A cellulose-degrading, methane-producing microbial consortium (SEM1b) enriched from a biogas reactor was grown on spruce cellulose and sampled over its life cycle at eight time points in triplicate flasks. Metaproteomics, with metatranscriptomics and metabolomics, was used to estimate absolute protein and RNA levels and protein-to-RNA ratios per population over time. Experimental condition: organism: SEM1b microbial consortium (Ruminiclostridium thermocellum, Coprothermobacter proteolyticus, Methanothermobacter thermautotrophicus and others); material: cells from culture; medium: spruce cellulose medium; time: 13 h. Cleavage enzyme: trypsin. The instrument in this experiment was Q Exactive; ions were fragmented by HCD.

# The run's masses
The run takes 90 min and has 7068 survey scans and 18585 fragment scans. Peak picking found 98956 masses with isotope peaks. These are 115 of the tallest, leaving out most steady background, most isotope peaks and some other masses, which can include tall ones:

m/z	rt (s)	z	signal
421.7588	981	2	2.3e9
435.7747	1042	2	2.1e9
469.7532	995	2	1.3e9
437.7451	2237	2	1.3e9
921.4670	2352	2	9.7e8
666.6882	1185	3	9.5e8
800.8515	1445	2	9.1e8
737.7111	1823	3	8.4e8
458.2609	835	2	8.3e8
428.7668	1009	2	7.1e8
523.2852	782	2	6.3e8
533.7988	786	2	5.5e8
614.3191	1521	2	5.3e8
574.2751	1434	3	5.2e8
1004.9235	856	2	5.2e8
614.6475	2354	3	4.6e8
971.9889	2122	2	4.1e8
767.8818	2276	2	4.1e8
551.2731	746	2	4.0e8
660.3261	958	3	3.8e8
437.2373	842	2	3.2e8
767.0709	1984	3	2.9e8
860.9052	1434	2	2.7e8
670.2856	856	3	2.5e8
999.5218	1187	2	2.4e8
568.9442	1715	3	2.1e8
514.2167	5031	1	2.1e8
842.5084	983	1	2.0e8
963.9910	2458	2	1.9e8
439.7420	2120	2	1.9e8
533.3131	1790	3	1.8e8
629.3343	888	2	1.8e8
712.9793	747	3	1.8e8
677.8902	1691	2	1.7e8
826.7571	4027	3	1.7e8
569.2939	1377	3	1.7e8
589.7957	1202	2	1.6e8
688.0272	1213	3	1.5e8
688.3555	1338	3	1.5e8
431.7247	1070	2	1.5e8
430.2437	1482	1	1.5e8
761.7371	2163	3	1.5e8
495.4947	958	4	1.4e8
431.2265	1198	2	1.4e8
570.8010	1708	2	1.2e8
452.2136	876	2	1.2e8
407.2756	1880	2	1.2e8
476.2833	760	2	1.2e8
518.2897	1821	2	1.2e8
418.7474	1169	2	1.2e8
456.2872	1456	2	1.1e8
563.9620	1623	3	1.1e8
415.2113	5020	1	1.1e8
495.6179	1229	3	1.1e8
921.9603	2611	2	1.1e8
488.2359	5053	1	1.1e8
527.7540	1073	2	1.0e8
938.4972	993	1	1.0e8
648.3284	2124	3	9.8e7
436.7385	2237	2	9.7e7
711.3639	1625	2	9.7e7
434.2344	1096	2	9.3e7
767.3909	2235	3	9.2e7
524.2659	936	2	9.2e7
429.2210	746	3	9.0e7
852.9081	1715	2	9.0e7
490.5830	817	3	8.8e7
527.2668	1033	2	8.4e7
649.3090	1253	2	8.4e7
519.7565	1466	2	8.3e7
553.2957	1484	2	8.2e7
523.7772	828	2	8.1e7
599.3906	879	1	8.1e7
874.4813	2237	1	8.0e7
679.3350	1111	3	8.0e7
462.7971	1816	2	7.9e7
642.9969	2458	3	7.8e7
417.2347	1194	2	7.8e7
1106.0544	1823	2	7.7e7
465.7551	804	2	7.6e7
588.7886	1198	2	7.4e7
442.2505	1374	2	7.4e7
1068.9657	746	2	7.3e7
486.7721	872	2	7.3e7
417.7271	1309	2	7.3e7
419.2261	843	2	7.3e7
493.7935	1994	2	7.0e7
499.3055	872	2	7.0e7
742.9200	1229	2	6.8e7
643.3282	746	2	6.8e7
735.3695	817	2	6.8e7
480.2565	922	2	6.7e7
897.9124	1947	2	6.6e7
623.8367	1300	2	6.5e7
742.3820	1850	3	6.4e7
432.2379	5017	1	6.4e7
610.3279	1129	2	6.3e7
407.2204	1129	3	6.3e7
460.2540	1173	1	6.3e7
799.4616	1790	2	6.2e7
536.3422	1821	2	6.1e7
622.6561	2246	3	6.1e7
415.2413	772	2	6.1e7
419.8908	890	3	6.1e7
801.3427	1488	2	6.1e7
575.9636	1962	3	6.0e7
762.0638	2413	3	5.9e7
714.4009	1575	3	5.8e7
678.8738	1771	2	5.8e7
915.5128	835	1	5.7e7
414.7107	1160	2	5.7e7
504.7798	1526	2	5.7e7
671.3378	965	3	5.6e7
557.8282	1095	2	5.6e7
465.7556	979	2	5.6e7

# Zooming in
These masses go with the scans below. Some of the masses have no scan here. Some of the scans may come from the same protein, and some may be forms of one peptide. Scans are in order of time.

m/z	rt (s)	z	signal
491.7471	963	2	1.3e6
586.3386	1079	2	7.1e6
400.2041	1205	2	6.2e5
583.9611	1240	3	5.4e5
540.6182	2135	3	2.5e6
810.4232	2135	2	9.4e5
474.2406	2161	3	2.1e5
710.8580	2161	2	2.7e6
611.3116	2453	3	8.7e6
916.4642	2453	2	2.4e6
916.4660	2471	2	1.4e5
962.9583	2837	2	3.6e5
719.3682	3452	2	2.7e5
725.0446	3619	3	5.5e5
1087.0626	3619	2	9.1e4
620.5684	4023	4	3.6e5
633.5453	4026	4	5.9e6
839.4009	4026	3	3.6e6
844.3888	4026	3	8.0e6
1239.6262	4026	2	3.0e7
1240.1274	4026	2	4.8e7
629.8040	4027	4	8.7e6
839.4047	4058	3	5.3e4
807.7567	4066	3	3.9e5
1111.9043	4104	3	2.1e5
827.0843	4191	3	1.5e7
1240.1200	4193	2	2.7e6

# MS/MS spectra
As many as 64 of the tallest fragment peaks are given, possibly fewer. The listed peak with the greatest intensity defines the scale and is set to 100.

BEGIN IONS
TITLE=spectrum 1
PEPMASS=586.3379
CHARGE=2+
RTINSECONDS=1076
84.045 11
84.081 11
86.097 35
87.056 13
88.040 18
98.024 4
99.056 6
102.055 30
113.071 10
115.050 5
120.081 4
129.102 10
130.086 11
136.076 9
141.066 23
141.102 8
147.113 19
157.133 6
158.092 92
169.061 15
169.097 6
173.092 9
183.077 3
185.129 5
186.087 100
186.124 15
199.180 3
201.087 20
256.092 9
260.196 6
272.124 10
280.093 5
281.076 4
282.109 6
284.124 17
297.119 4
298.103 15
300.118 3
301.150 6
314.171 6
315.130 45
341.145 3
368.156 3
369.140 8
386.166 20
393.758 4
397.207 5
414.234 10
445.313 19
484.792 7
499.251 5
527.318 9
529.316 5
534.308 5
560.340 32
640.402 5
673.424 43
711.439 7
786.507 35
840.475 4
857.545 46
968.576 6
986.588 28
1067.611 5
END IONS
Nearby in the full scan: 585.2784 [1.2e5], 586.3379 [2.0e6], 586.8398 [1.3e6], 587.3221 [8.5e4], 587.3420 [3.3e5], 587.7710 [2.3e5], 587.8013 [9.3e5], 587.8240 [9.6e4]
Assignment: NAEALIDK[+57.0215]IK (leaning, 75%)
Protein: Alkyl hydroperoxide reductase C (Cthe_1965, A3DGV4, Acetivibrio thermocellus), if the peptide is right
Peaks accounted for:
84.045 → immonium E-H2O
84.081 → immonium K-NH3
86.097 → immonium L/I
87.056 → a1
88.040 → immonium D
102.055 → immonium E
129.102 → y1-H2O
130.086 → y1-NH3
147.113 → y1
157.133 → internal AL-CO
158.092 → a2
169.061 → b2-NH3
173.092 → internal AE-CO
183.077 → internal AE-H2O
185.129 → internal AL
186.087 → b2
201.087 → internal AE
260.196 → y2
272.124 → internal AEA
297.119 → b3-H2O
298.103 → b3-NH3
301.150 → internal DK[+57.0215]
314.171 → internal EAL
315.130 → b3
368.156 → b4-H2O
369.140 → b4-NH3
386.166 → b4
393.758 → y6++
414.234 → internal IDK[+57.0215]
445.313 → y3
484.792 → y8-H2O++
499.251 → b5
527.318 → internal LIDK[+57.0215]
529.316 → y9++
560.340 → y4
673.424 → y5
786.507 → y6
857.545 → y7
968.576 → y8-H2O
986.588 → y8

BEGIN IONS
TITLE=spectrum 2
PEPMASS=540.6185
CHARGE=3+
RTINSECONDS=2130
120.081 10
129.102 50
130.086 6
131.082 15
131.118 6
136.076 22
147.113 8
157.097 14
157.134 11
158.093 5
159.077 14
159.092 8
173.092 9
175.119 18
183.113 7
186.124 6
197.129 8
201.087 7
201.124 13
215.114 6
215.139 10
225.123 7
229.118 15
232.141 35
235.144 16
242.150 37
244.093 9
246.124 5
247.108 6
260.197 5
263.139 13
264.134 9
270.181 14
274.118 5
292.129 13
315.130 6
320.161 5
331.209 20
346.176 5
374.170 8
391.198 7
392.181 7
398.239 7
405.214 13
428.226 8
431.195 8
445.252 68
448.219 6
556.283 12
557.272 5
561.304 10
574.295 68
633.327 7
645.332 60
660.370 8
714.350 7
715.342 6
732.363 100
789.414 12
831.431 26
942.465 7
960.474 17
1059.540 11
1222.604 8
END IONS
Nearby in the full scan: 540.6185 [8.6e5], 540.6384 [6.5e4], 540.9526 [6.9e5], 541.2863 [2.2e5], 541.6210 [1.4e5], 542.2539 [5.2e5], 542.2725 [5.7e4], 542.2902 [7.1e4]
Assignment: GVIQYVEVSAENVGR (confident, 99%)
Protein: Alkyl hydroperoxide reductase C (Cthe_1965, A3DGV4, Acetivibrio thermocellus)
Peaks accounted for:
129.102 → a2
131.082 → internal SA-CO
136.076 → immonium Y
157.097 → b2
158.093 → y1-NH3
159.077 → internal SA
173.092 → internal AE-CO
175.119 → y1
201.087 → internal AE
201.124 → internal VE-CO
215.114 → y2-NH3
229.118 → internal VE
232.141 → y2
235.144 → internal YV-CO
242.150 → internal IQ
244.093 → internal EN
263.139 → internal YV
264.134 → internal QY-CO
270.181 → b3
292.129 → internal QY
315.130 → internal AEN
331.209 → y3
374.170 → internal YVE-H2O
391.198 → internal QYV
392.181 → internal YVE
398.239 → b4
405.214 → internal IQY
428.226 → y4-NH3
445.252 → y4
556.283 → y5-H2O
557.272 → y5-NH3
561.304 → b5
574.295 → y5
645.332 → y6
660.370 → b6
714.350 → y7-H2O
715.342 → y7-NH3
732.363 → y7
789.414 → b7
831.431 → y8
942.465 → y9-H2O
960.474 → y9
1059.540 → y10
1222.604 → y11

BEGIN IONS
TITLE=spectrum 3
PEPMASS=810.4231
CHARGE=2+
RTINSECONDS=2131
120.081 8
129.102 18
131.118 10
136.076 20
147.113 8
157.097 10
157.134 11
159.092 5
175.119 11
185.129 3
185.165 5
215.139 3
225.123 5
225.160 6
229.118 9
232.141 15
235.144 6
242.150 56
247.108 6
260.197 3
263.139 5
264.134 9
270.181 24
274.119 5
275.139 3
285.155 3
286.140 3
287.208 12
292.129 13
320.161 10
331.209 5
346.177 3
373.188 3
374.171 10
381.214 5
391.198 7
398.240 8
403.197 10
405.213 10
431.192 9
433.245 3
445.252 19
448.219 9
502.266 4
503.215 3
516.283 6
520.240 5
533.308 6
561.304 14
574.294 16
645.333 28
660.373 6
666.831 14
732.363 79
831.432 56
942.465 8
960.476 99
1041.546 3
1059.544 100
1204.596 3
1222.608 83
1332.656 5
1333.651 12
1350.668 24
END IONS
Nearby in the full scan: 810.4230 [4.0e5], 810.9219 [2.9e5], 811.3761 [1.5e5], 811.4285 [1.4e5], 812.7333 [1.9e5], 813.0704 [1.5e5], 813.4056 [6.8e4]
The same neutral mass as scan 2, at another charge and at about the same time. Shared peaks include that scan's y4, y5, y6, y7, y8, y9, y10 and y11.
Assignment: GVIQYVEVSAENVGR (confident, 99%)
Protein: Alkyl hydroperoxide reductase C (Cthe_1965, A3DGV4, Acetivibrio thermocellus)
Peaks accounted for:
129.102 → a2
136.076 → immonium Y
157.097 → b2
175.119 → y1
229.118 → internal VE
232.141 → y2
235.144 → internal YV-CO
242.150 → internal IQ
263.139 → internal YV
264.134 → internal QY-CO
270.181 → b3
292.129 → internal QY
331.209 → y3
381.214 → b4-NH3
391.198 → internal QYV
398.240 → b4
405.213 → internal IQY
445.252 → y4
520.240 → internal QYVE
533.308 → a5
561.304 → b5
574.294 → y5
645.333 → y6
660.373 → b6
666.831 → y12-H2O++
732.363 → y7
831.432 → y8
942.465 → y9-H2O
960.476 → y9
1059.544 → y10
1204.596 → y11-H2O
1222.608 → y11
1332.656 → y12-H2O
1350.668 → y12

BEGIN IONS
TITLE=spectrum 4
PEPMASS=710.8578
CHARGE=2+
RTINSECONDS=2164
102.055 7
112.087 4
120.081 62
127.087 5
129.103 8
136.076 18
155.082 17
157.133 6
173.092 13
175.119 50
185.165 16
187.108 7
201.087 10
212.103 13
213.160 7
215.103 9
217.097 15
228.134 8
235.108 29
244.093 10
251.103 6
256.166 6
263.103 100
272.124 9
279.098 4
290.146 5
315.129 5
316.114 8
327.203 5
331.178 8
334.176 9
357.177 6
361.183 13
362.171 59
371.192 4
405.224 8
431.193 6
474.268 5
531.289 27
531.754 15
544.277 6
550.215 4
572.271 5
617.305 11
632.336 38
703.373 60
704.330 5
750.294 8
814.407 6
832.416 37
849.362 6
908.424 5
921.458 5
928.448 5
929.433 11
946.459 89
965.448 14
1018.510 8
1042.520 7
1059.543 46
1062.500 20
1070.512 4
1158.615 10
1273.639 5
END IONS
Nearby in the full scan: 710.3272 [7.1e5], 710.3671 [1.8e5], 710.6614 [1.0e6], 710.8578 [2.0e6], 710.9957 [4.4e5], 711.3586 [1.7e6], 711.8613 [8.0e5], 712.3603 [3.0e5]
Assignment: FDVLNEATGLADR (confident, 99%)
Protein: Alkyl hydroperoxide reductase C (Cthe_1965, A3DGV4, Acetivibrio thermocellus)
Peaks accounted for:
102.055 → immonium E
112.087 → immonium R-NH3
120.081 → immonium F
155.082 → internal AT-H2O
173.092 → internal AT
175.119 → y1
185.165 → internal VL-CO
187.108 → internal DV-CO
201.087 → internal EA
213.160 → internal VL
215.103 → internal DV
228.134 → internal LN
235.108 → a2
244.093 → internal NE
263.103 → b2
290.146 → y2
315.129 → internal NEA
327.203 → internal VLN
334.176 → a3
357.177 → internal LNE
361.183 → y3
362.171 → b3
474.268 → y4
531.289 → y5
572.271 → b5-NH3
632.336 → y6
703.373 → y7
814.407 → y8-H2O
832.416 → y8
928.448 → y9-H2O
929.433 → b9-H2O
946.459 → y9
1042.520 → b10-H2O
1059.543 → y10
1158.615 → y11
1273.639 → y12

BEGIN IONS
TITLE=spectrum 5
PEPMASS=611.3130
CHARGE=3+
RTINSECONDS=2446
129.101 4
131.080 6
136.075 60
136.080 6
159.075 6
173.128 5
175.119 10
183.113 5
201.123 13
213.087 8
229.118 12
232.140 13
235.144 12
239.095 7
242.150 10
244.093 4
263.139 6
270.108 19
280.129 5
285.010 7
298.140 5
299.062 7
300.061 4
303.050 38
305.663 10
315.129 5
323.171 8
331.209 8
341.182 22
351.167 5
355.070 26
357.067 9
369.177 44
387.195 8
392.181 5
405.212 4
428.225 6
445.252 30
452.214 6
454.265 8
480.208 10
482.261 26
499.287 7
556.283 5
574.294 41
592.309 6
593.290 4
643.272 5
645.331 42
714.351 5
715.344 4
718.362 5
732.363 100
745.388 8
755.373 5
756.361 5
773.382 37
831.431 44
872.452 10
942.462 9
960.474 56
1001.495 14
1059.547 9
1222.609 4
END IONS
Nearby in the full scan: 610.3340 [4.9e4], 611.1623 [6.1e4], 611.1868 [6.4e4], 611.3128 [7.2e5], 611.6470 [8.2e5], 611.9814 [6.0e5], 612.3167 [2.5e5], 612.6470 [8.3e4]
Relative to scan 2, this peptide measures about 212.08 Da heavier. The peaks in common include that scan's y4, y5, y6, y7, y8, y9, y10 and y11. Shifted by that mass: scan 2's b2 to 369.177 (b4 here), b3 to 482.261 (b5 here), b5 to 773.382 (b7 here), b6 to 872.452 (b8 here), b7 to 1001.495 (b9 here).
Assignment: PDGVIQYVEVSAENVGR (confident, 99%)
Protein: Alkyl hydroperoxide reductase C (Cthe_1965, A3DGV4, Acetivibrio thermocellus)
Peaks accounted for:
131.080 → internal SA-CO
136.075 → immonium Y
159.075 → internal SA
175.119 → y1
201.123 → internal VE-CO
213.087 → b2
229.118 → internal VE
232.140 → y2
235.144 → internal YV-CO
242.150 → internal IQ
244.093 → internal EN
263.139 → internal YV
270.108 → b3
315.129 → internal AEN
323.171 → y6++
331.209 → y3
341.182 → a4
351.167 → b4-H2O
369.177 → b4
392.181 → internal YVE
405.212 → internal IQY
428.225 → y4-NH3
445.252 → y4
454.265 → a5
482.261 → b5
556.283 → y5-H2O
574.294 → y5
592.309 → b6-H2O
593.290 → b6-NH3
645.331 → y6
714.351 → y7-H2O
732.363 → y7
745.388 → a7
755.373 → b7-H2O
756.361 → b7-NH3
773.382 → b7
831.431 → y8
872.452 → b8
942.462 → y9-H2O
960.474 → y9
1001.495 → b9
1059.547 → y10
1222.609 → y11

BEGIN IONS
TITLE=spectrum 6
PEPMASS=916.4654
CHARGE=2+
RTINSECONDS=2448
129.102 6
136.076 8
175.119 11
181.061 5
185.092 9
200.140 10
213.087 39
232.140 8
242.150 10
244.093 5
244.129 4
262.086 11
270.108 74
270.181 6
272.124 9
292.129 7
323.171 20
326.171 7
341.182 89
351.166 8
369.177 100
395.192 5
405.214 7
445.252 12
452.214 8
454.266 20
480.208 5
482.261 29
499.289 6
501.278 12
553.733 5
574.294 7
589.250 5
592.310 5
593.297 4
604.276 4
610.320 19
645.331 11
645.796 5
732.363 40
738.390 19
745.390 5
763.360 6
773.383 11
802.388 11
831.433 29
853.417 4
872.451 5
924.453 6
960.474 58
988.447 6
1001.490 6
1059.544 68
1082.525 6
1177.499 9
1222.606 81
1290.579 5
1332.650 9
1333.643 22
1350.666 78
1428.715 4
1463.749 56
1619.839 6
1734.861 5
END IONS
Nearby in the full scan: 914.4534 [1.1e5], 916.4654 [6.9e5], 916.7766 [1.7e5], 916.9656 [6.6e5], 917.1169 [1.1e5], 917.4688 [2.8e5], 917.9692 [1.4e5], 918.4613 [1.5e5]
The same neutral mass as scan 5, in a different charge state and at about the same time. Shared peaks include scan 5's y4, y5, y6, y7, y8, y9, y10 and y11.
Assignment: PDGVIQYVEVSAENVGR (confident, 99%)
Protein: Alkyl hydroperoxide reductase C (Cthe_1965, A3DGV4, Acetivibrio thermocellus)
Peaks accounted for:
136.076 → immonium Y
175.119 → y1
185.092 → a2
213.087 → b2
232.140 → y2
242.150 → internal IQ
244.093 → internal EN
270.108 → b3
270.181 → internal GVI
272.124 → internal DGV
292.129 → internal QY
341.182 → a4
351.166 → b4-H2O
369.177 → b4
405.214 → internal IQY
445.252 → y4
454.266 → a5
482.261 → b5
574.294 → y5
592.310 → b6-H2O
593.297 → b6-NH3
610.320 → b6
645.331 → y6
732.363 → y7
745.390 → a7
773.383 → b7
831.433 → y8
872.451 → b8
960.474 → y9
1001.490 → b9
1059.544 → y10
1222.606 → y11
1332.650 → y12-H2O
1333.643 → y12-NH3
1350.666 → y12
1463.749 → y13
1619.839 → y15
1734.861 → y16

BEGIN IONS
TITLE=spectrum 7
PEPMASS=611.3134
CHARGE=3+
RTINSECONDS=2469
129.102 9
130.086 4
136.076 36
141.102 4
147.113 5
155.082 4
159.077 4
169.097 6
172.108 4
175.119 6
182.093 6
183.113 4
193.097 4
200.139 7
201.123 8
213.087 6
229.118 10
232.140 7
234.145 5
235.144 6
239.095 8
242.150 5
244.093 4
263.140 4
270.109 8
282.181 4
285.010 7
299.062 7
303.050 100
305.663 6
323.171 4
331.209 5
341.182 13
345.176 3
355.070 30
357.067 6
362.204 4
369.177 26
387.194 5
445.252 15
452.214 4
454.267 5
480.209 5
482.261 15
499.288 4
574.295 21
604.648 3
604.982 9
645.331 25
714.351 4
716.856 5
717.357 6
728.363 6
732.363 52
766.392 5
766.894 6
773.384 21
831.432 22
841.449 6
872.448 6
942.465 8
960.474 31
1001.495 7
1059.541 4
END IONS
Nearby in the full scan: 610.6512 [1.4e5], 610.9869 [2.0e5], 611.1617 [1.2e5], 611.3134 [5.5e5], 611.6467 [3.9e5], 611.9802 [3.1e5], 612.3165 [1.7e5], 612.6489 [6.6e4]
Same precursor as scan 5 and at about the same time. Shared peaks include scan 5's y4, y5, y6, y6++, y7, y8, y9 and y10.
Assignment: PDGVIQYVEVSAENVGR (confident, 99%)
Protein: Alkyl hydroperoxide reductase C (Cthe_1965, A3DGV4, Acetivibrio thermocellus)
Peaks accounted for:
136.076 → immonium Y
159.077 → internal SA
175.119 → y1
201.123 → internal VE-CO
213.087 → b2
229.118 → internal VE
232.140 → y2
235.144 → internal YV-CO
242.150 → internal IQ
244.093 → internal EN
263.140 → internal YV
270.109 → b3
323.171 → y6++
331.209 → y3
341.182 → a4
369.177 → b4
445.252 → y4
454.267 → a5
482.261 → b5
574.295 → y5
645.331 → y6
714.351 → y7-H2O
732.363 → y7
773.384 → b7
831.432 → y8
872.448 → b8
942.465 → y9-H2O
960.474 → y9
1001.495 → b9
1059.541 → y10

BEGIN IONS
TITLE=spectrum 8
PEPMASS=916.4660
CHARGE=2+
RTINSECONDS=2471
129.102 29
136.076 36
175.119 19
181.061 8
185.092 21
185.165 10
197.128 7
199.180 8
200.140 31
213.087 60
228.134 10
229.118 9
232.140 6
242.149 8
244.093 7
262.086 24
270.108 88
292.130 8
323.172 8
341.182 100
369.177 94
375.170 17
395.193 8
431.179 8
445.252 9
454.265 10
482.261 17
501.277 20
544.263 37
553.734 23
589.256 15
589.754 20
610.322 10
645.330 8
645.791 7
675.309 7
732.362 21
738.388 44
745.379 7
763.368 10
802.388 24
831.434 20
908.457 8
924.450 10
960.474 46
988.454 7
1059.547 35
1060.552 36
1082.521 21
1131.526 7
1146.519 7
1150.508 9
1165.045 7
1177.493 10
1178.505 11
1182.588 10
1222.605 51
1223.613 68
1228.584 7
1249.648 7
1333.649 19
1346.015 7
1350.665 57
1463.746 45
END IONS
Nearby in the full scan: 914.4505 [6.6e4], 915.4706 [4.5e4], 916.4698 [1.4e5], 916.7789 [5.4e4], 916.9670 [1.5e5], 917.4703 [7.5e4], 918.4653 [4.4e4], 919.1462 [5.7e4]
Same neutral mass as scan 5, at another charge and at about the same time. Recurring here: that scan's y2, y4, y6, y7, y8, y9, y10 and y11.
Assignment: PDGVIQYVEVSAENVGR (confident, 99%)
Protein: Alkyl hydroperoxide reductase C (Cthe_1965, A3DGV4, Acetivibrio thermocellus)
Peaks accounted for:
136.076 → immonium Y
175.119 → y1
185.092 → a2
213.087 → b2
229.118 → internal VE
232.140 → y2
242.149 → internal IQ
244.093 → internal EN
270.108 → b3
292.130 → internal QY
341.182 → a4
369.177 → b4
445.252 → y4
454.265 → a5
482.261 → b5
610.322 → b6
645.330 → y6
732.362 → y7
831.434 → y8
960.474 → y9
1059.547 → y10
1060.552 → y10 M+1
1222.605 → y11
1223.613 → y11 M+1
1333.649 → y12-NH3
1350.665 → y12
1463.746 → y13

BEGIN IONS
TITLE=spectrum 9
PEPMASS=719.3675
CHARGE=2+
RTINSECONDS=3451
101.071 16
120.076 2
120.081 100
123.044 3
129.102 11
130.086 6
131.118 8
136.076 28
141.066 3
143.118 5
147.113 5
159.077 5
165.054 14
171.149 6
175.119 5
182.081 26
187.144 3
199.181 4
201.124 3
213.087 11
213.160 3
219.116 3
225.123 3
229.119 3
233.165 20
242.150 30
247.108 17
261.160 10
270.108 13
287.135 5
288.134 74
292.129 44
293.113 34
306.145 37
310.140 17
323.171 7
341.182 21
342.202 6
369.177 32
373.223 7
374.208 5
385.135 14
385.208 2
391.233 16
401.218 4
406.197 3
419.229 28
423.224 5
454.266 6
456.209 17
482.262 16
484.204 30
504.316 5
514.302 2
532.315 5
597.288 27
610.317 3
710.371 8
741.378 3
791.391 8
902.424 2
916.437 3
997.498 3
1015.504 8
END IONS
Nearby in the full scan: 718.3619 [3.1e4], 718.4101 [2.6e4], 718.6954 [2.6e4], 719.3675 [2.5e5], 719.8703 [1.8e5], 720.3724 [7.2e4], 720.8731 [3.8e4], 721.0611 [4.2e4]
Assignment: GTFIIDPDGVIQY (confident, 99%)
Protein: Alkyl hydroperoxide reductase C (Cthe_1965, A3DGV4, Acetivibrio thermocellus)
Peaks accounted for:
101.071 → immonium Q
120.081 → immonium F
136.076 → immonium Y
141.066 → b2-H2O
159.077 → b2
182.081 → y1
201.124 → internal ID-CO
213.087 → internal DP
213.160 → internal VI
229.119 → internal ID
233.165 → internal FI-CO
242.150 → internal IQ
261.160 → internal FI
270.108 → internal PDG
288.134 → b3-H2O
292.129 → y2-H2O
293.113 → y2-NH3
306.145 → b3
310.140 → y2
342.202 → internal IID
369.177 → internal PDGV
385.135 → internal DPDG
385.208 → internal DGVI
391.233 → a4
401.218 → b4-H2O
406.197 → y3-NH3
419.229 → b4
423.224 → y3
482.262 → internal PDGVI
504.316 → a5
514.302 → b5-H2O
532.315 → b5
610.317 → internal PDGVIQ
791.391 → y7
916.437 → b9
997.498 → b10-H2O
1015.504 → b10

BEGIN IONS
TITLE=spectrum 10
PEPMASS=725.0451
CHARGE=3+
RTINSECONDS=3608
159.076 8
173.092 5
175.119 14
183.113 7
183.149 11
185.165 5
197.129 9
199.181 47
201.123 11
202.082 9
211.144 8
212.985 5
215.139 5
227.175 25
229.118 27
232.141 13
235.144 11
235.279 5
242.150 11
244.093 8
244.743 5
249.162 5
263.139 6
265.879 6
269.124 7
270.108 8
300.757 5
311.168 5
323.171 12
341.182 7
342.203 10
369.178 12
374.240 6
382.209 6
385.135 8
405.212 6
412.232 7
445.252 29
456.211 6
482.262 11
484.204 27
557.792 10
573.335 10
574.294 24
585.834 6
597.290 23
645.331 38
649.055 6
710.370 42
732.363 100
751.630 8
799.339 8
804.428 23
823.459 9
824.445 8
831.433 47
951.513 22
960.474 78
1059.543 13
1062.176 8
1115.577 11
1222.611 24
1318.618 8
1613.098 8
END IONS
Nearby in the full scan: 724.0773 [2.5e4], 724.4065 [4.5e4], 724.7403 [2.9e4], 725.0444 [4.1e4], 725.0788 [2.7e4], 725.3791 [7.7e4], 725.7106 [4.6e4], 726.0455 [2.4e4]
Compared with scan 7, this peptide measures about 341.20 Da heavier. Recurring here: that scan's y4, y5, y6, y6++, y7, y8, y9 and y10. Shifted by that mass: scan 7's b4 to 710.370 (b7 here), b5 to 823.459 (b8 here).
Assignment: IIDPDGVIQYVEVSAENVGR (confident, 99%)
Protein: Alkyl hydroperoxide reductase C (Cthe_1965, A3DGV4, Acetivibrio thermocellus)
Peaks accounted for:
159.076 → internal SA
175.119 → y1
199.181 → a2
201.123 → internal ID-CO
227.175 → b2
229.118 → internal ID
232.141 → y2
235.144 → internal YV-CO
242.150 → internal IQ
244.093 → internal EN
263.139 → internal YV
270.108 → internal PDG
323.171 → y6++
342.203 → b3
369.178 → internal PDGV
385.135 → internal DPDG
405.212 → internal IQY
445.252 → y4
482.262 → internal PDGVI
574.294 → y5
645.331 → y6
710.370 → b7
732.363 → y7
823.459 → b8
831.433 → y8
951.513 → b9
960.474 → y9
1059.543 → y10
1222.611 → y11

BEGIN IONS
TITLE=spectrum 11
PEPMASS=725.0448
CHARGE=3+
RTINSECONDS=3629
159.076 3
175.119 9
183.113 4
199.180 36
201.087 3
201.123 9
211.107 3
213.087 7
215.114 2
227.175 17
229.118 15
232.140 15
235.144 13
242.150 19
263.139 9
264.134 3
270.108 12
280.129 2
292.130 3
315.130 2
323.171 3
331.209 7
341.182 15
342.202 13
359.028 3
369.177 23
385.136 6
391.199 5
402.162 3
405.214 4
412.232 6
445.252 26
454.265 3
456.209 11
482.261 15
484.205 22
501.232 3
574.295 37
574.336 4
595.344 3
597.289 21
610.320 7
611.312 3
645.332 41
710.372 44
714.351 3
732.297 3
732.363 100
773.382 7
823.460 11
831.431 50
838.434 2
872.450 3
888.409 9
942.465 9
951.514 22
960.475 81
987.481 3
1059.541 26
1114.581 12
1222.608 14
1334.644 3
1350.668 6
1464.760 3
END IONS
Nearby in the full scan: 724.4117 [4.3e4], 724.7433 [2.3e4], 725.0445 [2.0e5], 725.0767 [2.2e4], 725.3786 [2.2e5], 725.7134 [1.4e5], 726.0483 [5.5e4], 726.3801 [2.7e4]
The same precursor as scan 10 and at about the same time. The peaks in common include scan 10's y5, y6, y6++, y7, y8, y9, y10 and y11.
Assignment: IIDPDGVIQYVEVSAENVGR (confident, 99%)
Protein: Alkyl hydroperoxide reductase C (Cthe_1965, A3DGV4, Acetivibrio thermocellus)
Peaks accounted for:
159.076 → internal SA
175.119 → y1
199.180 → a2
201.087 → internal AE
201.123 → internal ID-CO
213.087 → internal DP
215.114 → y2-NH3
227.175 → b2
229.118 → internal ID
232.140 → y2
235.144 → internal YV-CO
242.150 → internal IQ
263.139 → internal YV
264.134 → internal QY-CO
270.108 → internal PDG
292.130 → internal QY
315.130 → internal AEN
323.171 → y6++
331.209 → y3
342.202 → b3
369.177 → internal PDGV
385.136 → internal DPDG
391.199 → internal QYV
402.162 → internal SAEN
405.214 → internal IQY
445.252 → y4
482.261 → internal PDGVI
574.295 → y5
610.320 → internal PDGVIQ
611.312 → y17+++
645.332 → y6
710.372 → b7
714.351 → y7-H2O
732.363 → y7
823.460 → b8
831.431 → y8
942.465 → y9-H2O
951.514 → b9
960.475 → y9
1059.541 → y10
1114.581 → b10
1222.608 → y11
1350.668 → y12

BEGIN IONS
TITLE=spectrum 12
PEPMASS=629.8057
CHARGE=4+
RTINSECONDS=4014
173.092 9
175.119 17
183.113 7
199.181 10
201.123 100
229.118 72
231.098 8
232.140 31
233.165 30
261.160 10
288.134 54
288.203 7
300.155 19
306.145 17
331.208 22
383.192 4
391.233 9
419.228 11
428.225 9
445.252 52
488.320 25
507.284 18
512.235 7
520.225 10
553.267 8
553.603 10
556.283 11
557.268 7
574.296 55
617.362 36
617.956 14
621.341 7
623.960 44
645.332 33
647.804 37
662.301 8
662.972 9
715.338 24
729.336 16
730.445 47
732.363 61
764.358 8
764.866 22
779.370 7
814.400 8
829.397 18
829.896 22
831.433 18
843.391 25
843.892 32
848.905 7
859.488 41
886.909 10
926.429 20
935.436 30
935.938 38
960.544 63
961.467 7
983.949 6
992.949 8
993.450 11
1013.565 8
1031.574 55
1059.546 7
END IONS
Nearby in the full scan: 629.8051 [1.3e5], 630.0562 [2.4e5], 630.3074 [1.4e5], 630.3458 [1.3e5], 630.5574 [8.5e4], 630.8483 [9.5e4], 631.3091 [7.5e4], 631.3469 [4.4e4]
Compared with scan 10, the neutral mass is about 343.08 Da heavier. The peaks in common include that scan's y1, y2, y4, y5, y6, y7, y8 and y10.
Assignment: GTFIIDPDGVIQYVEVSAENVGR with a calcium ion in place of two protons (+37.947 Da) (unlocalised) (fairly confident, 90%)
Protein: Alkyl hydroperoxide reductase C (Cthe_1965, A3DGV4, Acetivibrio thermocellus)
Peaks accounted for:
175.119 → y1
232.140 → y2
288.134 → b3-H2O
306.145 → b3
331.208 → y3
391.233 → a4
419.228 → b4
428.225 → y4-NH3
445.252 → y4
556.283 → y5-H2O
557.268 → y5-NH3
574.296 → y5
645.332 → y6
715.338 → y7-NH3
732.363 → y7
814.400 → y8-NH3
831.433 → y8
886.909 → y16++
926.429 → y17-H2O++
935.436 → y17++
935.938 → y17++ M+1
983.949 → y18-H2O++
992.949 → y18++
993.450 → y18++ M+1
1059.546 → y10

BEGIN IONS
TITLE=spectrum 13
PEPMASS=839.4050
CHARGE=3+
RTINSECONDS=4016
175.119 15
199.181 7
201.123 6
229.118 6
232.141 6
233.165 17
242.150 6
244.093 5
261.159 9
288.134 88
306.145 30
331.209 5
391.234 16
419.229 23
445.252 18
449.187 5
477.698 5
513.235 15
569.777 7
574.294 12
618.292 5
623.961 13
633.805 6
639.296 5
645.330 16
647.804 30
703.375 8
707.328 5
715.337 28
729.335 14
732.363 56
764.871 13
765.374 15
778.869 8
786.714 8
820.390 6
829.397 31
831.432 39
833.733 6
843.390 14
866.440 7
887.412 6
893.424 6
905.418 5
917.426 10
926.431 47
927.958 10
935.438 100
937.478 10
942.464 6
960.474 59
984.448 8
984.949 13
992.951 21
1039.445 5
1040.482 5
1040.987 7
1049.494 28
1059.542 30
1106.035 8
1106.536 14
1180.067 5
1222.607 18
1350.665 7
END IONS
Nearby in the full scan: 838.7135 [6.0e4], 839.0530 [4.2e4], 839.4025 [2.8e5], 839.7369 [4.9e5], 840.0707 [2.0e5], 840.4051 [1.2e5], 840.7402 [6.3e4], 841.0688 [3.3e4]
Same neutral mass as scan 12, at another charge and at about the same time. The peaks in common include that scan's y4, y5, y6, y7, y8, y10, y17++ and y18++.
Assignment: GTFIIDPDGVIQYVEVSAENVGR with a calcium ion in place of two protons (+37.947 Da) (unlocalised) (fairly confident, 90%)
Protein: Alkyl hydroperoxide reductase C (Cthe_1965, A3DGV4, Acetivibrio thermocellus)
Peaks accounted for:
175.119 → y1
201.123 → internal ID-CO
229.118 → internal ID
232.141 → y2
233.165 → internal FI-CO
242.150 → internal IQ
244.093 → internal EN
261.159 → internal FI
288.134 → b3-H2O
306.145 → b3
331.209 → y3
391.234 → a4
419.229 → b4
445.252 → y4
574.294 → y5
645.330 → y6
715.337 → y7-NH3
732.363 → y7
786.714 → y21+++
831.432 → y8
833.733 → p-NH3+++
926.431 → y17-H2O++
935.438 → y17++
942.464 → y9-H2O
960.474 → y9
992.951 → y18++
1040.482 → y19-H2O++
1040.987 → y19-NH3++
1049.494 → y19++
1059.542 → y10
1106.035 → y20++
1106.536 → y20++ M+1
1222.607 → y11
1350.665 → y12

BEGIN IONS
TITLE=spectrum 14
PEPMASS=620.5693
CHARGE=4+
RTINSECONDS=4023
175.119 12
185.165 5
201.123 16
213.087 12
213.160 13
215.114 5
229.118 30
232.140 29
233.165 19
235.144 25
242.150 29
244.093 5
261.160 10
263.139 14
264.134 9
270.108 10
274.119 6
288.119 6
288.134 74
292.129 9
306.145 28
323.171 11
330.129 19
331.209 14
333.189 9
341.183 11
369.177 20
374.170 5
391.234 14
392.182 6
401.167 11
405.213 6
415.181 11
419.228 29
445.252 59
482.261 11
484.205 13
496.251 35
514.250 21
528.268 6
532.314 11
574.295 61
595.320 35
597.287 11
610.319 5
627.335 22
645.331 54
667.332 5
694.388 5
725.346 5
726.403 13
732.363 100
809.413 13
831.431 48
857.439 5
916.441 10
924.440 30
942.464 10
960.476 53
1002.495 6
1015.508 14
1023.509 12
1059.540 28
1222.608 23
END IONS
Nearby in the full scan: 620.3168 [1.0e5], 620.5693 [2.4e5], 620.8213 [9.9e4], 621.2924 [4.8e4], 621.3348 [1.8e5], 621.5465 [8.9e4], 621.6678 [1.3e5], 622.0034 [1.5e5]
Assignment: GTFIIDPDGVIQYVEVSAENVGR with an M+1 precursor (confident, 98%)
Protein: Alkyl hydroperoxide reductase C (Cthe_1965, A3DGV4, Acetivibrio thermocellus)
Peaks accounted for:
175.119 → y1
185.165 → internal VI-CO
201.123 → internal ID-CO
213.087 → internal DP
213.160 → internal VI
215.114 → y2-NH3
229.118 → internal ID
232.140 → y2
233.165 → internal FI-CO
235.144 → internal YV-CO
242.150 → internal IQ
244.093 → internal EN
261.160 → internal FI
263.139 → internal YV
264.134 → internal QY-CO
270.108 → internal PDG
288.119 → internal SAE
288.134 → b3-H2O
292.129 → internal QY
306.145 → b3
323.171 → y6++
331.209 → y3
369.177 → internal PDGV
374.170 → internal YVE-H2O
391.234 → a4
392.182 → internal YVE
405.213 → internal IQY
419.228 → b4
445.252 → y4
482.261 → internal PDGVI
532.314 → b5
574.295 → y5
610.319 → internal PDGVIQ
645.331 → y6
732.363 → y7
831.431 → y8
916.441 → b9
942.464 → y9-H2O
960.476 → y9
1015.508 → b10
1059.540 → y10
1222.608 → y11

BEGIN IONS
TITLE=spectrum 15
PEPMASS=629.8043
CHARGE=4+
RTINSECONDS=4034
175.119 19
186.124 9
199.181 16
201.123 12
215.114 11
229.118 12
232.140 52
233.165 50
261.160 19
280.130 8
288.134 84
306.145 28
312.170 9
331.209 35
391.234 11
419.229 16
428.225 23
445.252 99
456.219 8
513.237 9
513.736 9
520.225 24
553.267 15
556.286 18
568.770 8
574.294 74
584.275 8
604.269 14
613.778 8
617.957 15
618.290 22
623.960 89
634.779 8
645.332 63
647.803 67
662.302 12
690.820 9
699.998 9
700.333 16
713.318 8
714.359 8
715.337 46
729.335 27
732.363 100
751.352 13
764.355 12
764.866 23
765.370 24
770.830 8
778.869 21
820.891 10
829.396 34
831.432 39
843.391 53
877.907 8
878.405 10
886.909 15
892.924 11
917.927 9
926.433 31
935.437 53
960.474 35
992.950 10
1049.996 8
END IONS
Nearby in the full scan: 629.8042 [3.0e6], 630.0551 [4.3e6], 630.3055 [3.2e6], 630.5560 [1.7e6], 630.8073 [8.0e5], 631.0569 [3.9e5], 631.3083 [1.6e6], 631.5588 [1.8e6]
Same neutral mass and time as scan 12, whose y4, y5, y6, y7, y8, y16++, y17++ and y18++ recur. So it is probably the same peptide, though this scan can't settle it alone.
Assignment: none found

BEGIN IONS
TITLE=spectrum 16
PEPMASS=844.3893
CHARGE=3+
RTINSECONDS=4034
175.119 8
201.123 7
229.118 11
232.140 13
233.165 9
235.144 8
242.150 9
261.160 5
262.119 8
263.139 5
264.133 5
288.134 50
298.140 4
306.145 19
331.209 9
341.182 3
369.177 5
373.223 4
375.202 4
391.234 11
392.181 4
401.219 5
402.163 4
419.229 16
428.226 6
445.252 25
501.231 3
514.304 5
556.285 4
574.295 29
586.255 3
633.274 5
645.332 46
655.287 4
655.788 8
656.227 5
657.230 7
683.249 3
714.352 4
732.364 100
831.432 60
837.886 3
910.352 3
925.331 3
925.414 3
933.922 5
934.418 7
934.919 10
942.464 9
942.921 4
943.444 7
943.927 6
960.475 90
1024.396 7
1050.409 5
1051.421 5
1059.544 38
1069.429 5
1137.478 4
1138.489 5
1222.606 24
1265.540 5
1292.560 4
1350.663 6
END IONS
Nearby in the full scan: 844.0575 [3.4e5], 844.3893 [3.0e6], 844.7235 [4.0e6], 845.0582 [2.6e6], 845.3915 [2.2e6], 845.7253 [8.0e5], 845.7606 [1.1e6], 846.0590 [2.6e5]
Against scan 12, the neutral mass is about 14.95 Da heavier. Recurring here: that scan's y2, y3, y4, y5, y6, y7, y8 and y10. Moved by the same mass, divided by the ion's charge: scan 12's y17++ to 942.921.
Assignment: GTFIIDPDGVIQYVEVSAENVGR, carrying an iron(III) ion in place of three protons (+52.911 Da) at an undetermined site (fairly confident, 90%)
Protein: Alkyl hydroperoxide reductase C (Cthe_1965, A3DGV4, Acetivibrio thermocellus)
Peaks accounted for:
175.119 → y1
201.123 → internal ID-CO
229.118 → internal ID
232.140 → y2
233.165 → internal FI-CO
235.144 → internal YV-CO
242.150 → internal IQ
261.160 → internal FI
263.139 → internal YV
288.134 → b3-H2O
306.145 → b3
331.209 → y3
391.234 → a4
392.181 → internal YVE
401.219 → b4-H2O
402.163 → internal SAEN
419.229 → b4
428.226 → y4-NH3
445.252 → y4
514.304 → b5-H2O
556.285 → y5-H2O
574.295 → y5
645.332 → y6
714.352 → y7-H2O
732.364 → y7
831.432 → y8
933.922 → y17-H2O++
934.418 → y17-H2O++ M+1
934.919 → y17-H2O++ M+2
942.464 → y9-H2O
942.921 → y17++
943.444 → y9-NH3
960.475 → y9
1050.409 → b10-H2O
1051.421 → b10-H2O M+1
1059.544 → y10
1222.606 → y11
1350.663 → y12

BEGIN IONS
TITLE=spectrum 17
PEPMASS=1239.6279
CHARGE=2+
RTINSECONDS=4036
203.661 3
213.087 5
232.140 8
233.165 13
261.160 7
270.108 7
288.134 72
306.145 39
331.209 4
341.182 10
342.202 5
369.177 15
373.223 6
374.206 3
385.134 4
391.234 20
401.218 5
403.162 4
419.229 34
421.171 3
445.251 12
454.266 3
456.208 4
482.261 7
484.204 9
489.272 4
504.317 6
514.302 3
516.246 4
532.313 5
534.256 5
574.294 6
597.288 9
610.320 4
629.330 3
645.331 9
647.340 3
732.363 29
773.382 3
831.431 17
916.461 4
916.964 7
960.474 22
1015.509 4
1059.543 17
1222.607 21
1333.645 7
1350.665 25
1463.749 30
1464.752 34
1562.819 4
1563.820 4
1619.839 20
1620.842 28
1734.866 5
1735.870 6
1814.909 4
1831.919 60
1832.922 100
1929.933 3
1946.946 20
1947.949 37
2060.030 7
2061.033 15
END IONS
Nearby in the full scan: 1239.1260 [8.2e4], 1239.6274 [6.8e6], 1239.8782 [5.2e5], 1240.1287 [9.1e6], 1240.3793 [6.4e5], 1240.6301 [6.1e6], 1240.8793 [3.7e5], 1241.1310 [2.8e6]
Compared with scan 13, the neutral mass is about 37.95 Da lighter. Recurring here: scan 13's y5, y6, y7, y8, y9, y10, y11 and y12. Moved by the same mass, divided by the ion's charge: scan 13's y17++ to 916.461.
Assignment: GTFIIDPDGVIQYVEVSAENVGR (confident, 99%)
Protein: Alkyl hydroperoxide reductase C (Cthe_1965, A3DGV4, Acetivibrio thermocellus)
Peaks accounted for:
213.087 → internal DP
232.140 → y2
233.165 → internal FI-CO
261.160 → internal FI
270.108 → internal PDG
288.134 → b3-H2O
306.145 → b3
331.209 → y3
342.202 → internal IID
369.177 → internal PDGV
385.134 → internal DPDG
391.234 → a4
401.218 → b4-H2O
419.229 → b4
445.251 → y4
482.261 → internal PDGVI
489.272 → internal FIID
504.317 → a5
514.302 → b5-H2O
532.313 → b5
574.294 → y5
610.320 → internal PDGVIQ
629.330 → b6-H2O
645.331 → y6
647.340 → b6
732.363 → y7
831.431 → y8
916.461 → y17++
916.964 → y17++ M+1
960.474 → y9
1015.509 → b10
1059.543 → y10
1222.607 → y11
1333.645 → y12-NH3
1350.665 → y12
1463.749 → y13
1464.752 → y13 M+1
1562.819 → y14
1563.820 → y14 M+1
1619.839 → y15
1620.842 → y15 M+1
1734.866 → y16
1735.870 → y16 M+1
1831.919 → y17
1832.922 → y17 M+1
1929.933 → y18-NH3
1946.946 → y18
1947.949 → y18 M+1
2060.030 → y19
2061.033 → y19 M+1

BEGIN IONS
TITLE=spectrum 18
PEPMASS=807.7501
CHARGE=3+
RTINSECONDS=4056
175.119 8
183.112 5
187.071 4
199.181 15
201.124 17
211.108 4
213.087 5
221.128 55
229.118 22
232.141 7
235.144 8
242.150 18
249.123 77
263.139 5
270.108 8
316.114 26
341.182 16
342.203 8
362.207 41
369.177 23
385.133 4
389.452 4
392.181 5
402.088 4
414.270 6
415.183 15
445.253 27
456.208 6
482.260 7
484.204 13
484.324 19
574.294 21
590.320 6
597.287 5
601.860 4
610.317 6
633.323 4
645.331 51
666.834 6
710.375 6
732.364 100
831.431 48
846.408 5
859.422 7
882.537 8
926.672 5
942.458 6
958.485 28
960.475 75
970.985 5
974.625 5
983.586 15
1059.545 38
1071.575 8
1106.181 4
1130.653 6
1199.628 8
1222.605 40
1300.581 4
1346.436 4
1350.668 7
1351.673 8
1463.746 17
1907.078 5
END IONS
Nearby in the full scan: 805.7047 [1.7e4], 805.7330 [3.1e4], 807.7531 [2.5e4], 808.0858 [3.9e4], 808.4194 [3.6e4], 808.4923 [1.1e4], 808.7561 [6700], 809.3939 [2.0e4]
Relative to scan 17, the neutral mass is about 57.01 Da lighter. Shared peaks include scan 17's y6, y7, y8, y9, y10, y11, y12 and y13. Moved by the same mass: that scan's b4 to 362.207 (b3 here), b6 to 590.320 (b5 here), b10 to 958.485 (b9 here).
Assignment: TFIIDPDGVIQYVEVSAENVGR (confident, 99%)
Protein: Alkyl hydroperoxide reductase C (Cthe_1965, A3DGV4, Acetivibrio thermocellus)
Peaks accounted for:
175.119 → y1
201.124 → internal ID-CO
213.087 → internal DP
221.128 → a2
229.118 → internal ID
232.141 → y2
235.144 → internal YV-CO
242.150 → internal IQ
249.123 → b2
263.139 → internal YV
270.108 → internal PDG
342.203 → internal IID
362.207 → b3
369.177 → internal PDGV
385.133 → internal DPDG
392.181 → internal YVE
445.253 → y4
482.260 → internal PDGVI
574.294 → y5
590.320 → b5
610.317 → internal PDGVIQ
645.331 → y6
666.834 → y12-H2O++
732.364 → y7
831.431 → y8
859.422 → b8
942.458 → y9-H2O
958.485 → b9
960.475 → y9
1059.545 → y10
1071.575 → b10
1199.628 → b11
1222.605 → y11
1350.668 → y12
1351.673 → y12 M+1
1463.746 → y13

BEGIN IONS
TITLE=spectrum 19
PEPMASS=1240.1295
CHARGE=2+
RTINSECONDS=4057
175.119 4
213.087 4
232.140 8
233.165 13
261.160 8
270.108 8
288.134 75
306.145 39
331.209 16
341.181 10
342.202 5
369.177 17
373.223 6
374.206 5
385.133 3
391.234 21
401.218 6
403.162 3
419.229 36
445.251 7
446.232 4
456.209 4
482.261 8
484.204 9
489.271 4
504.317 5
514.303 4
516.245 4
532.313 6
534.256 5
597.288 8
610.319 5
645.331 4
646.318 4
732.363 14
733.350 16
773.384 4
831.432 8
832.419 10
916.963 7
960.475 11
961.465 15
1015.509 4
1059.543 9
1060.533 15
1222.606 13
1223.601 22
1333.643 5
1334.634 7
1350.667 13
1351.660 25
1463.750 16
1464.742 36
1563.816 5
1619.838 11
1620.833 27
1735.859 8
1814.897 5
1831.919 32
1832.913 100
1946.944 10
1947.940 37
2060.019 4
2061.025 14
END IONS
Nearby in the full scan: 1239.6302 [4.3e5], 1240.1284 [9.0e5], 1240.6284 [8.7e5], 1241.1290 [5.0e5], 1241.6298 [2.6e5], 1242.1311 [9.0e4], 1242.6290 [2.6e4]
Compared with scan 17, the neutral mass is about 1.00 Da heavier. The peaks in common include that scan's y3, y4, y6, y7, y8, y9, y10 and y11. Shifted by that mass: that scan's y12 to 1351.660, y13 to 1464.742, y15 to 1620.833, y16 to 1735.859, y17 to 1832.913.
Assignment: GTFIIDPDGVIQ[+0.9840]YVEVSAENVGR (leaning, 75%) or GTFIIDPDGVIQYVEVSAEN[+0.9840]VGR (doubtful, 15%)
Positional isomers that this scan does not fully resolve.
Protein: Alkyl hydroperoxide reductase C (Cthe_1965, A3DGV4, Acetivibrio thermocellus)
Fragments explained for the first candidate:
175.119 → y1
213.087 → internal DP
232.140 → y2
233.165 → internal FI-CO
261.160 → internal FI
270.108 → internal PDG
288.134 → b3-H2O
306.145 → b3
331.209 → y3
342.202 → internal IID
369.177 → internal PDGV
385.133 → internal DPDG
391.234 → a4
401.218 → b4-H2O
419.229 → b4
445.251 → y4
482.261 → internal PDGVI
489.271 → internal FIID
504.317 → a5
514.303 → b5-H2O
532.313 → b5
645.331 → y6
732.363 → y7
831.432 → y8
916.963 → y17++
960.475 → y9
1015.509 → b10
1059.543 → y10
1222.606 → y11
1333.643 → y12-H2O
1334.634 → y12-NH3
1351.660 → y12
1464.742 → y13
1620.833 → y15
1735.859 → y16
1814.897 → y17-H2O
1832.913 → y17
1947.940 → y18
2061.025 → y19

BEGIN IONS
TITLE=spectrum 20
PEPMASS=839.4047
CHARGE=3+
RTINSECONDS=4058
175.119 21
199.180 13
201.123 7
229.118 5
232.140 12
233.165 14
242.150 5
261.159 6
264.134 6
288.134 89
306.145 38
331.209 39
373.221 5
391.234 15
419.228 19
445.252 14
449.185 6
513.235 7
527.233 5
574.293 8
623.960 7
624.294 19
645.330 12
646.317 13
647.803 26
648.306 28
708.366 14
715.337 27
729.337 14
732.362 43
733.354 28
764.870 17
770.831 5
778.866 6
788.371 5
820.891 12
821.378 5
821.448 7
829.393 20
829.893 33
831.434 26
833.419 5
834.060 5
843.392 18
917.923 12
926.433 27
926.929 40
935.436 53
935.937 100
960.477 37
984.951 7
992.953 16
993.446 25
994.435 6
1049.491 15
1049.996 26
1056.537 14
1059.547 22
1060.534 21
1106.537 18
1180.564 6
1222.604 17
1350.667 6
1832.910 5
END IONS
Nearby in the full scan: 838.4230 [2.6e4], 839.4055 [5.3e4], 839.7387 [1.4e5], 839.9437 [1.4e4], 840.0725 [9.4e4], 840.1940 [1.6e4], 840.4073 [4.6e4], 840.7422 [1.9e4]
The same precursor as scan 13. Recurring here: scan 13's y8, y9, y10, y11, y12, y17++, y18++ and y19++.
Assignment: GTFIIDPDGVIQYVEVSAENVGR plus a calcium ion in place of two protons (+37.947 Da), site not determined (fairly confident, 90%)
Protein: Alkyl hydroperoxide reductase C (Cthe_1965, A3DGV4, Acetivibrio thermocellus)
Peaks accounted for:
175.119 → y1
201.123 → internal ID-CO
229.118 → internal ID
232.140 → y2
233.165 → internal FI-CO
242.150 → internal IQ
261.159 → internal FI
288.134 → b3-H2O
306.145 → b3
331.209 → y3
391.234 → a4
419.228 → b4
445.252 → y4
574.293 → y5
645.330 → y6
715.337 → y7-NH3
732.362 → y7
831.434 → y8
926.433 → y17-H2O++
926.929 → y17-NH3++
935.436 → y17++
935.937 → y17++ M+1
960.477 → y9
992.953 → y18++
993.446 → y18++ M+1
1049.491 → y19++
1049.996 → y19++ M+1
1059.547 → y10
1222.604 → y11
1350.667 → y12

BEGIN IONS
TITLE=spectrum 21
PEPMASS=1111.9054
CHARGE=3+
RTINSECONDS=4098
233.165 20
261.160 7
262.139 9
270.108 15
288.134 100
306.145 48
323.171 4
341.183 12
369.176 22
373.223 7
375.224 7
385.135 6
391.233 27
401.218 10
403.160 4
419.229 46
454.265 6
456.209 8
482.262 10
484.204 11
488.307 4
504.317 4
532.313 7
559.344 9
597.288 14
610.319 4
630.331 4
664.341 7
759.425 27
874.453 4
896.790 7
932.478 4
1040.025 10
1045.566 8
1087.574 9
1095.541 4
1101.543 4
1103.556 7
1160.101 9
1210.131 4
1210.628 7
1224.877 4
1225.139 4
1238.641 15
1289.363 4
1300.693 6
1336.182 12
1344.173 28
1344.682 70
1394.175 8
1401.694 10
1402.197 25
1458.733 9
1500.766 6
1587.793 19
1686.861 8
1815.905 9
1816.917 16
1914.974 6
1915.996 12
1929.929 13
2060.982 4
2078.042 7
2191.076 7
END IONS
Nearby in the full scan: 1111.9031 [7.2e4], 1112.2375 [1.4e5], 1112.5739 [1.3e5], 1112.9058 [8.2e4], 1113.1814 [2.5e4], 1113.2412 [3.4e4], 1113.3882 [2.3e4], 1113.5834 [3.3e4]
Relative to scan 17, this peptide measures about 855.45 Da heavier. Recurring here: that scan's b3, b4 and b5. Moved by the same mass: scan 17's y2 to 1087.574 (y10 here), y4 to 1300.693 (y12 here), y6 to 1500.766 (y14 here), y7 to 1587.793 (y15 here), y8 to 1686.861 (y16 here).
Assignment: GTFIIDPDGVIQYVEVSAENVGRN[+0.9840]AEALIDK (confident, 98%)
Protein: Alkyl hydroperoxide reductase C (Cthe_1965, A3DGV4, Acetivibrio thermocellus)
Peaks accounted for:
233.165 → internal FI-CO
261.160 → internal FI
262.139 → y2
270.108 → internal PDG
288.134 → b3-H2O
306.145 → b3
369.176 → internal PDGV
375.224 → y3
385.135 → internal DPDG
391.233 → a4
401.218 → b4-H2O
419.229 → b4
482.262 → internal PDGVI
488.307 → y4
504.317 → a5
532.313 → b5
559.344 → y5
610.319 → internal PDGVIQ
759.425 → y7
874.453 → y8
1087.574 → y10
1103.556 → y20++
1160.101 → y21++
1238.641 → b12-H2O
1300.693 → y12
1344.173 → y25++
1344.682 → y25++ M+1
1401.694 → y26++
1402.197 → y26++ M+1
1500.766 → y14
1587.793 → y15
1686.861 → y16
1815.905 → y17
1816.917 → y17 M+1
1914.974 → y18
2078.042 → y19

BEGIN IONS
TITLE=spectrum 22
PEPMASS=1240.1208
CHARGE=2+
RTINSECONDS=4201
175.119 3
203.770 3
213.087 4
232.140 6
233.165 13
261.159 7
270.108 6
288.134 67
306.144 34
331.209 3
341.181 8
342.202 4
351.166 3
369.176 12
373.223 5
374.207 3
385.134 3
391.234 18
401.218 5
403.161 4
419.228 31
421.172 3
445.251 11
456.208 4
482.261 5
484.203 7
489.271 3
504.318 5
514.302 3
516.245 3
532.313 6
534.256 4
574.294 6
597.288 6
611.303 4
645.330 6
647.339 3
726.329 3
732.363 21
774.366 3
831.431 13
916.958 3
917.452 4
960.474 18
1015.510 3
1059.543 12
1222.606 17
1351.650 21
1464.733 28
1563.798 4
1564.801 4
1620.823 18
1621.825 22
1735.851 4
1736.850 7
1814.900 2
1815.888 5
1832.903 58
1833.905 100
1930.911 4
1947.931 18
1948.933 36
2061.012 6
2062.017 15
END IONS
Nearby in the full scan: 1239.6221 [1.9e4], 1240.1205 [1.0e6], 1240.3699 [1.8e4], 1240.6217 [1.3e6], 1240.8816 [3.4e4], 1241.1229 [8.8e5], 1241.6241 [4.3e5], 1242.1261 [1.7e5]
Compared with scan 17, the neutral mass is about 0.99 Da heavier. The peaks in common include that scan's y4, y5, y6, y7, y8, y9, y10 and y11. Moved by the same mass: that scan's y12 to 1351.650, y13 to 1464.733, y14 to 1563.798, y15 to 1620.823, y16 to 1735.851.
Assignment: GTFIIDPDGVIQ[+0.9840]YVEVSAENVGR (confident, 99%)
Protein: Alkyl hydroperoxide reductase C (Cthe_1965, A3DGV4, Acetivibrio thermocellus)
Peaks accounted for:
175.119 → y1
213.087 → internal DP
232.140 → y2
233.165 → internal FI-CO
261.159 → internal FI
270.108 → internal PDG
288.134 → b3-H2O
306.144 → b3
331.209 → y3
342.202 → internal IID
369.176 → internal PDGV
385.134 → internal DPDG
391.234 → a4
401.218 → b4-H2O
419.228 → b4
445.251 → y4
482.261 → internal PDGVI
489.271 → internal FIID
504.318 → a5
514.302 → b5-H2O
532.313 → b5
574.294 → y5
611.303 → internal PDGVIQ[+0.9840]
645.330 → y6
647.339 → b6
732.363 → y7
831.431 → y8
916.958 → y17++
917.452 → y17++ M+1
960.474 → y9
1015.510 → b10
1059.543 → y10
1222.606 → y11
1351.650 → y12
1464.733 → y13
1563.798 → y14
1564.801 → y14 M+1
1620.823 → y15
1621.825 → y15 M+1
1735.851 → y16
1736.850 → y16 M+1
1814.900 → y17-H2O
1815.888 → y17-NH3
1832.903 → y17
1833.905 → y17 M+1
1930.911 → y18-NH3
1947.931 → y18
1948.933 → y18 M+1
2061.012 → y19

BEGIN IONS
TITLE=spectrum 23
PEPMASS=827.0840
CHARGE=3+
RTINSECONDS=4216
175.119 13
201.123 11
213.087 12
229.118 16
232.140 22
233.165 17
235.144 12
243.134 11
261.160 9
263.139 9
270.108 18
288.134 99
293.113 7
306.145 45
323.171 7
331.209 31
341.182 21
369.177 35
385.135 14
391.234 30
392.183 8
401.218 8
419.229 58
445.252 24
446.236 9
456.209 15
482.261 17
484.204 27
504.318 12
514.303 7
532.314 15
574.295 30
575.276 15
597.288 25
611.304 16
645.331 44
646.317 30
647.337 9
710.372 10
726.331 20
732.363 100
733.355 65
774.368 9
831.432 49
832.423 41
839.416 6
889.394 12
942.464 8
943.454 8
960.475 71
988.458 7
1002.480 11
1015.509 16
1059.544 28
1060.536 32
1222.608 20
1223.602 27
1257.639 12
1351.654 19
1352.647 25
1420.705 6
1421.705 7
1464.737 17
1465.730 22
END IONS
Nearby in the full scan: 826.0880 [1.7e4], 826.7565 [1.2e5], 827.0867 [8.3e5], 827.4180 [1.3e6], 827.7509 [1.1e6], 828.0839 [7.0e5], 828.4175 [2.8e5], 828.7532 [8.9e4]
Same neutral mass as scan 22, at another charge and at about the same time. Recurring here: that scan's y6, y7, y8, y9, y10, y11, y12 and y13.
Assignment: GTFIIDPDGVIQ[+0.9840]YVEVSAENVGR (confident, 99%)
Protein: Alkyl hydroperoxide reductase C (Cthe_1965, A3DGV4, Acetivibrio thermocellus)
Peaks accounted for:
175.119 → y1
201.123 → internal ID-CO
213.087 → internal DP
229.118 → internal ID
232.140 → y2
233.165 → internal FI-CO
235.144 → internal YV-CO
243.134 → internal IQ[+0.9840]
261.160 → internal FI
263.139 → internal YV
270.108 → internal PDG
288.134 → b3-H2O
293.113 → internal Q[+0.9840]Y
306.145 → b3
323.171 → y6++
331.209 → y3
369.177 → internal PDGV
385.135 → internal DPDG
391.234 → a4
392.183 → internal Q[+0.9840]YV
401.218 → b4-H2O
419.229 → b4
445.252 → y4
482.261 → internal PDGVI
504.318 → a5
514.303 → b5-H2O
532.314 → b5
574.295 → y5
611.304 → internal PDGVIQ[+0.9840]
645.331 → y6
647.337 → b6
732.363 → y7
831.432 → y8
942.464 → y9-H2O
943.454 → y9-NH3
960.475 → y9
1015.509 → b10
1059.544 → y10
1222.608 → y11
1223.602 → y11 M+1
1257.639 → b12
1351.654 → y12
1352.647 → y12 M+1
1420.705 → b13
1421.705 → b13 M+1
1464.737 → y13
1465.730 → y13 M+1

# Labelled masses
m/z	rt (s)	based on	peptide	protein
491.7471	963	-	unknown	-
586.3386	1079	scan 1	NAEALIDK[+57.0215]IK (uncertain)	Alkyl hydroperoxide reductase C (A3DGV4), if the peptide is right
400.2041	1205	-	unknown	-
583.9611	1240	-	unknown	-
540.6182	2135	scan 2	GVIQYVEVSAENVGR	Alkyl hydroperoxide reductase C (A3DGV4)
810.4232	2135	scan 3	GVIQYVEVSAENVGR	Alkyl hydroperoxide reductase C (A3DGV4)
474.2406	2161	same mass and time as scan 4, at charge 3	FDVLNEATGLADR	Alkyl hydroperoxide reductase C (A3DGV4)
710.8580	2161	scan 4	FDVLNEATGLADR	Alkyl hydroperoxide reductase C (A3DGV4)
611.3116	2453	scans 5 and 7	PDGVIQYVEVSAENVGR	Alkyl hydroperoxide reductase C (A3DGV4)
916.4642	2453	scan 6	PDGVIQYVEVSAENVGR	Alkyl hydroperoxide reductase C (A3DGV4)
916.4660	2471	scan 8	PDGVIQYVEVSAENVGR	Alkyl hydroperoxide reductase C (A3DGV4)
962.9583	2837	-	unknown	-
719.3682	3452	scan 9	GTFIIDPDGVIQY	Alkyl hydroperoxide reductase C (A3DGV4)
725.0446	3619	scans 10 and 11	IIDPDGVIQYVEVSAENVGR	Alkyl hydroperoxide reductase C (A3DGV4)
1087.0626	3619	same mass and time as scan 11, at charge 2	IIDPDGVIQYVEVSAENVGR	Alkyl hydroperoxide reductase C (A3DGV4)
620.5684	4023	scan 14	GTFIIDPDGVIQYVEVSAENVGR with an M+1 precursor	Alkyl hydroperoxide reductase C (A3DGV4)
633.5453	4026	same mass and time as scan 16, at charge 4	GTFIIDPDGVIQYVEVSAENVGR plus an iron(III) ion in place of three protons (+52.911 Da), site not determined	Alkyl hydroperoxide reductase C (A3DGV4)
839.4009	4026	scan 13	GTFIIDPDGVIQYVEVSAENVGR, carrying a calcium ion in place of two protons (+37.947 Da) at an undetermined site	Alkyl hydroperoxide reductase C (A3DGV4)
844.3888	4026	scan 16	GTFIIDPDGVIQYVEVSAENVGR + an iron(III) ion in place of three protons (+52.911 Da) (site open)	Alkyl hydroperoxide reductase C (A3DGV4)
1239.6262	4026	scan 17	GTFIIDPDGVIQYVEVSAENVGR	Alkyl hydroperoxide reductase C (A3DGV4)
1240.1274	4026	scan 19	GTFIIDPDGVIQ[+0.9840]YVEVSAENVGR (site uncertain)	Alkyl hydroperoxide reductase C (A3DGV4)
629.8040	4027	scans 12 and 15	GTFIIDPDGVIQYVEVSAENVGR with a calcium ion in place of two protons (+37.947 Da); the site is not settled	Alkyl hydroperoxide reductase C (A3DGV4)
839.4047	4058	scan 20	GTFIIDPDGVIQYVEVSAENVGR, carrying a calcium ion in place of two protons (+37.947 Da) at an undetermined site	Alkyl hydroperoxide reductase C (A3DGV4)
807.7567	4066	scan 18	TFIIDPDGVIQYVEVSAENVGR	Alkyl hydroperoxide reductase C (A3DGV4)
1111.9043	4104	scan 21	GTFIIDPDGVIQYVEVSAENVGRN[+0.9840]AEALIDK	Alkyl hydroperoxide reductase C (A3DGV4)
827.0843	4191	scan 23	GTFIIDPDGVIQ[+0.9840]YVEVSAENVGR	Alkyl hydroperoxide reductase C (A3DGV4)
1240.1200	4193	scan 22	GTFIIDPDGVIQ[+0.9840]YVEVSAENVGR	Alkyl hydroperoxide reductase C (A3DGV4)

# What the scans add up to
- Scans 2, 3, 4, 5, 6, 7, 8, 9, 10, 11, 12, 13, 14, 16, 17, 18, 19, 20, 21, 22 and 23: 8 peptides of Alkyl hydroperoxide reductase C (Cthe_1965, A3DGV4, Acetivibrio thermocellus). These scans cover residues 108-151 of its 187 residues. Scan 1 may belong here too.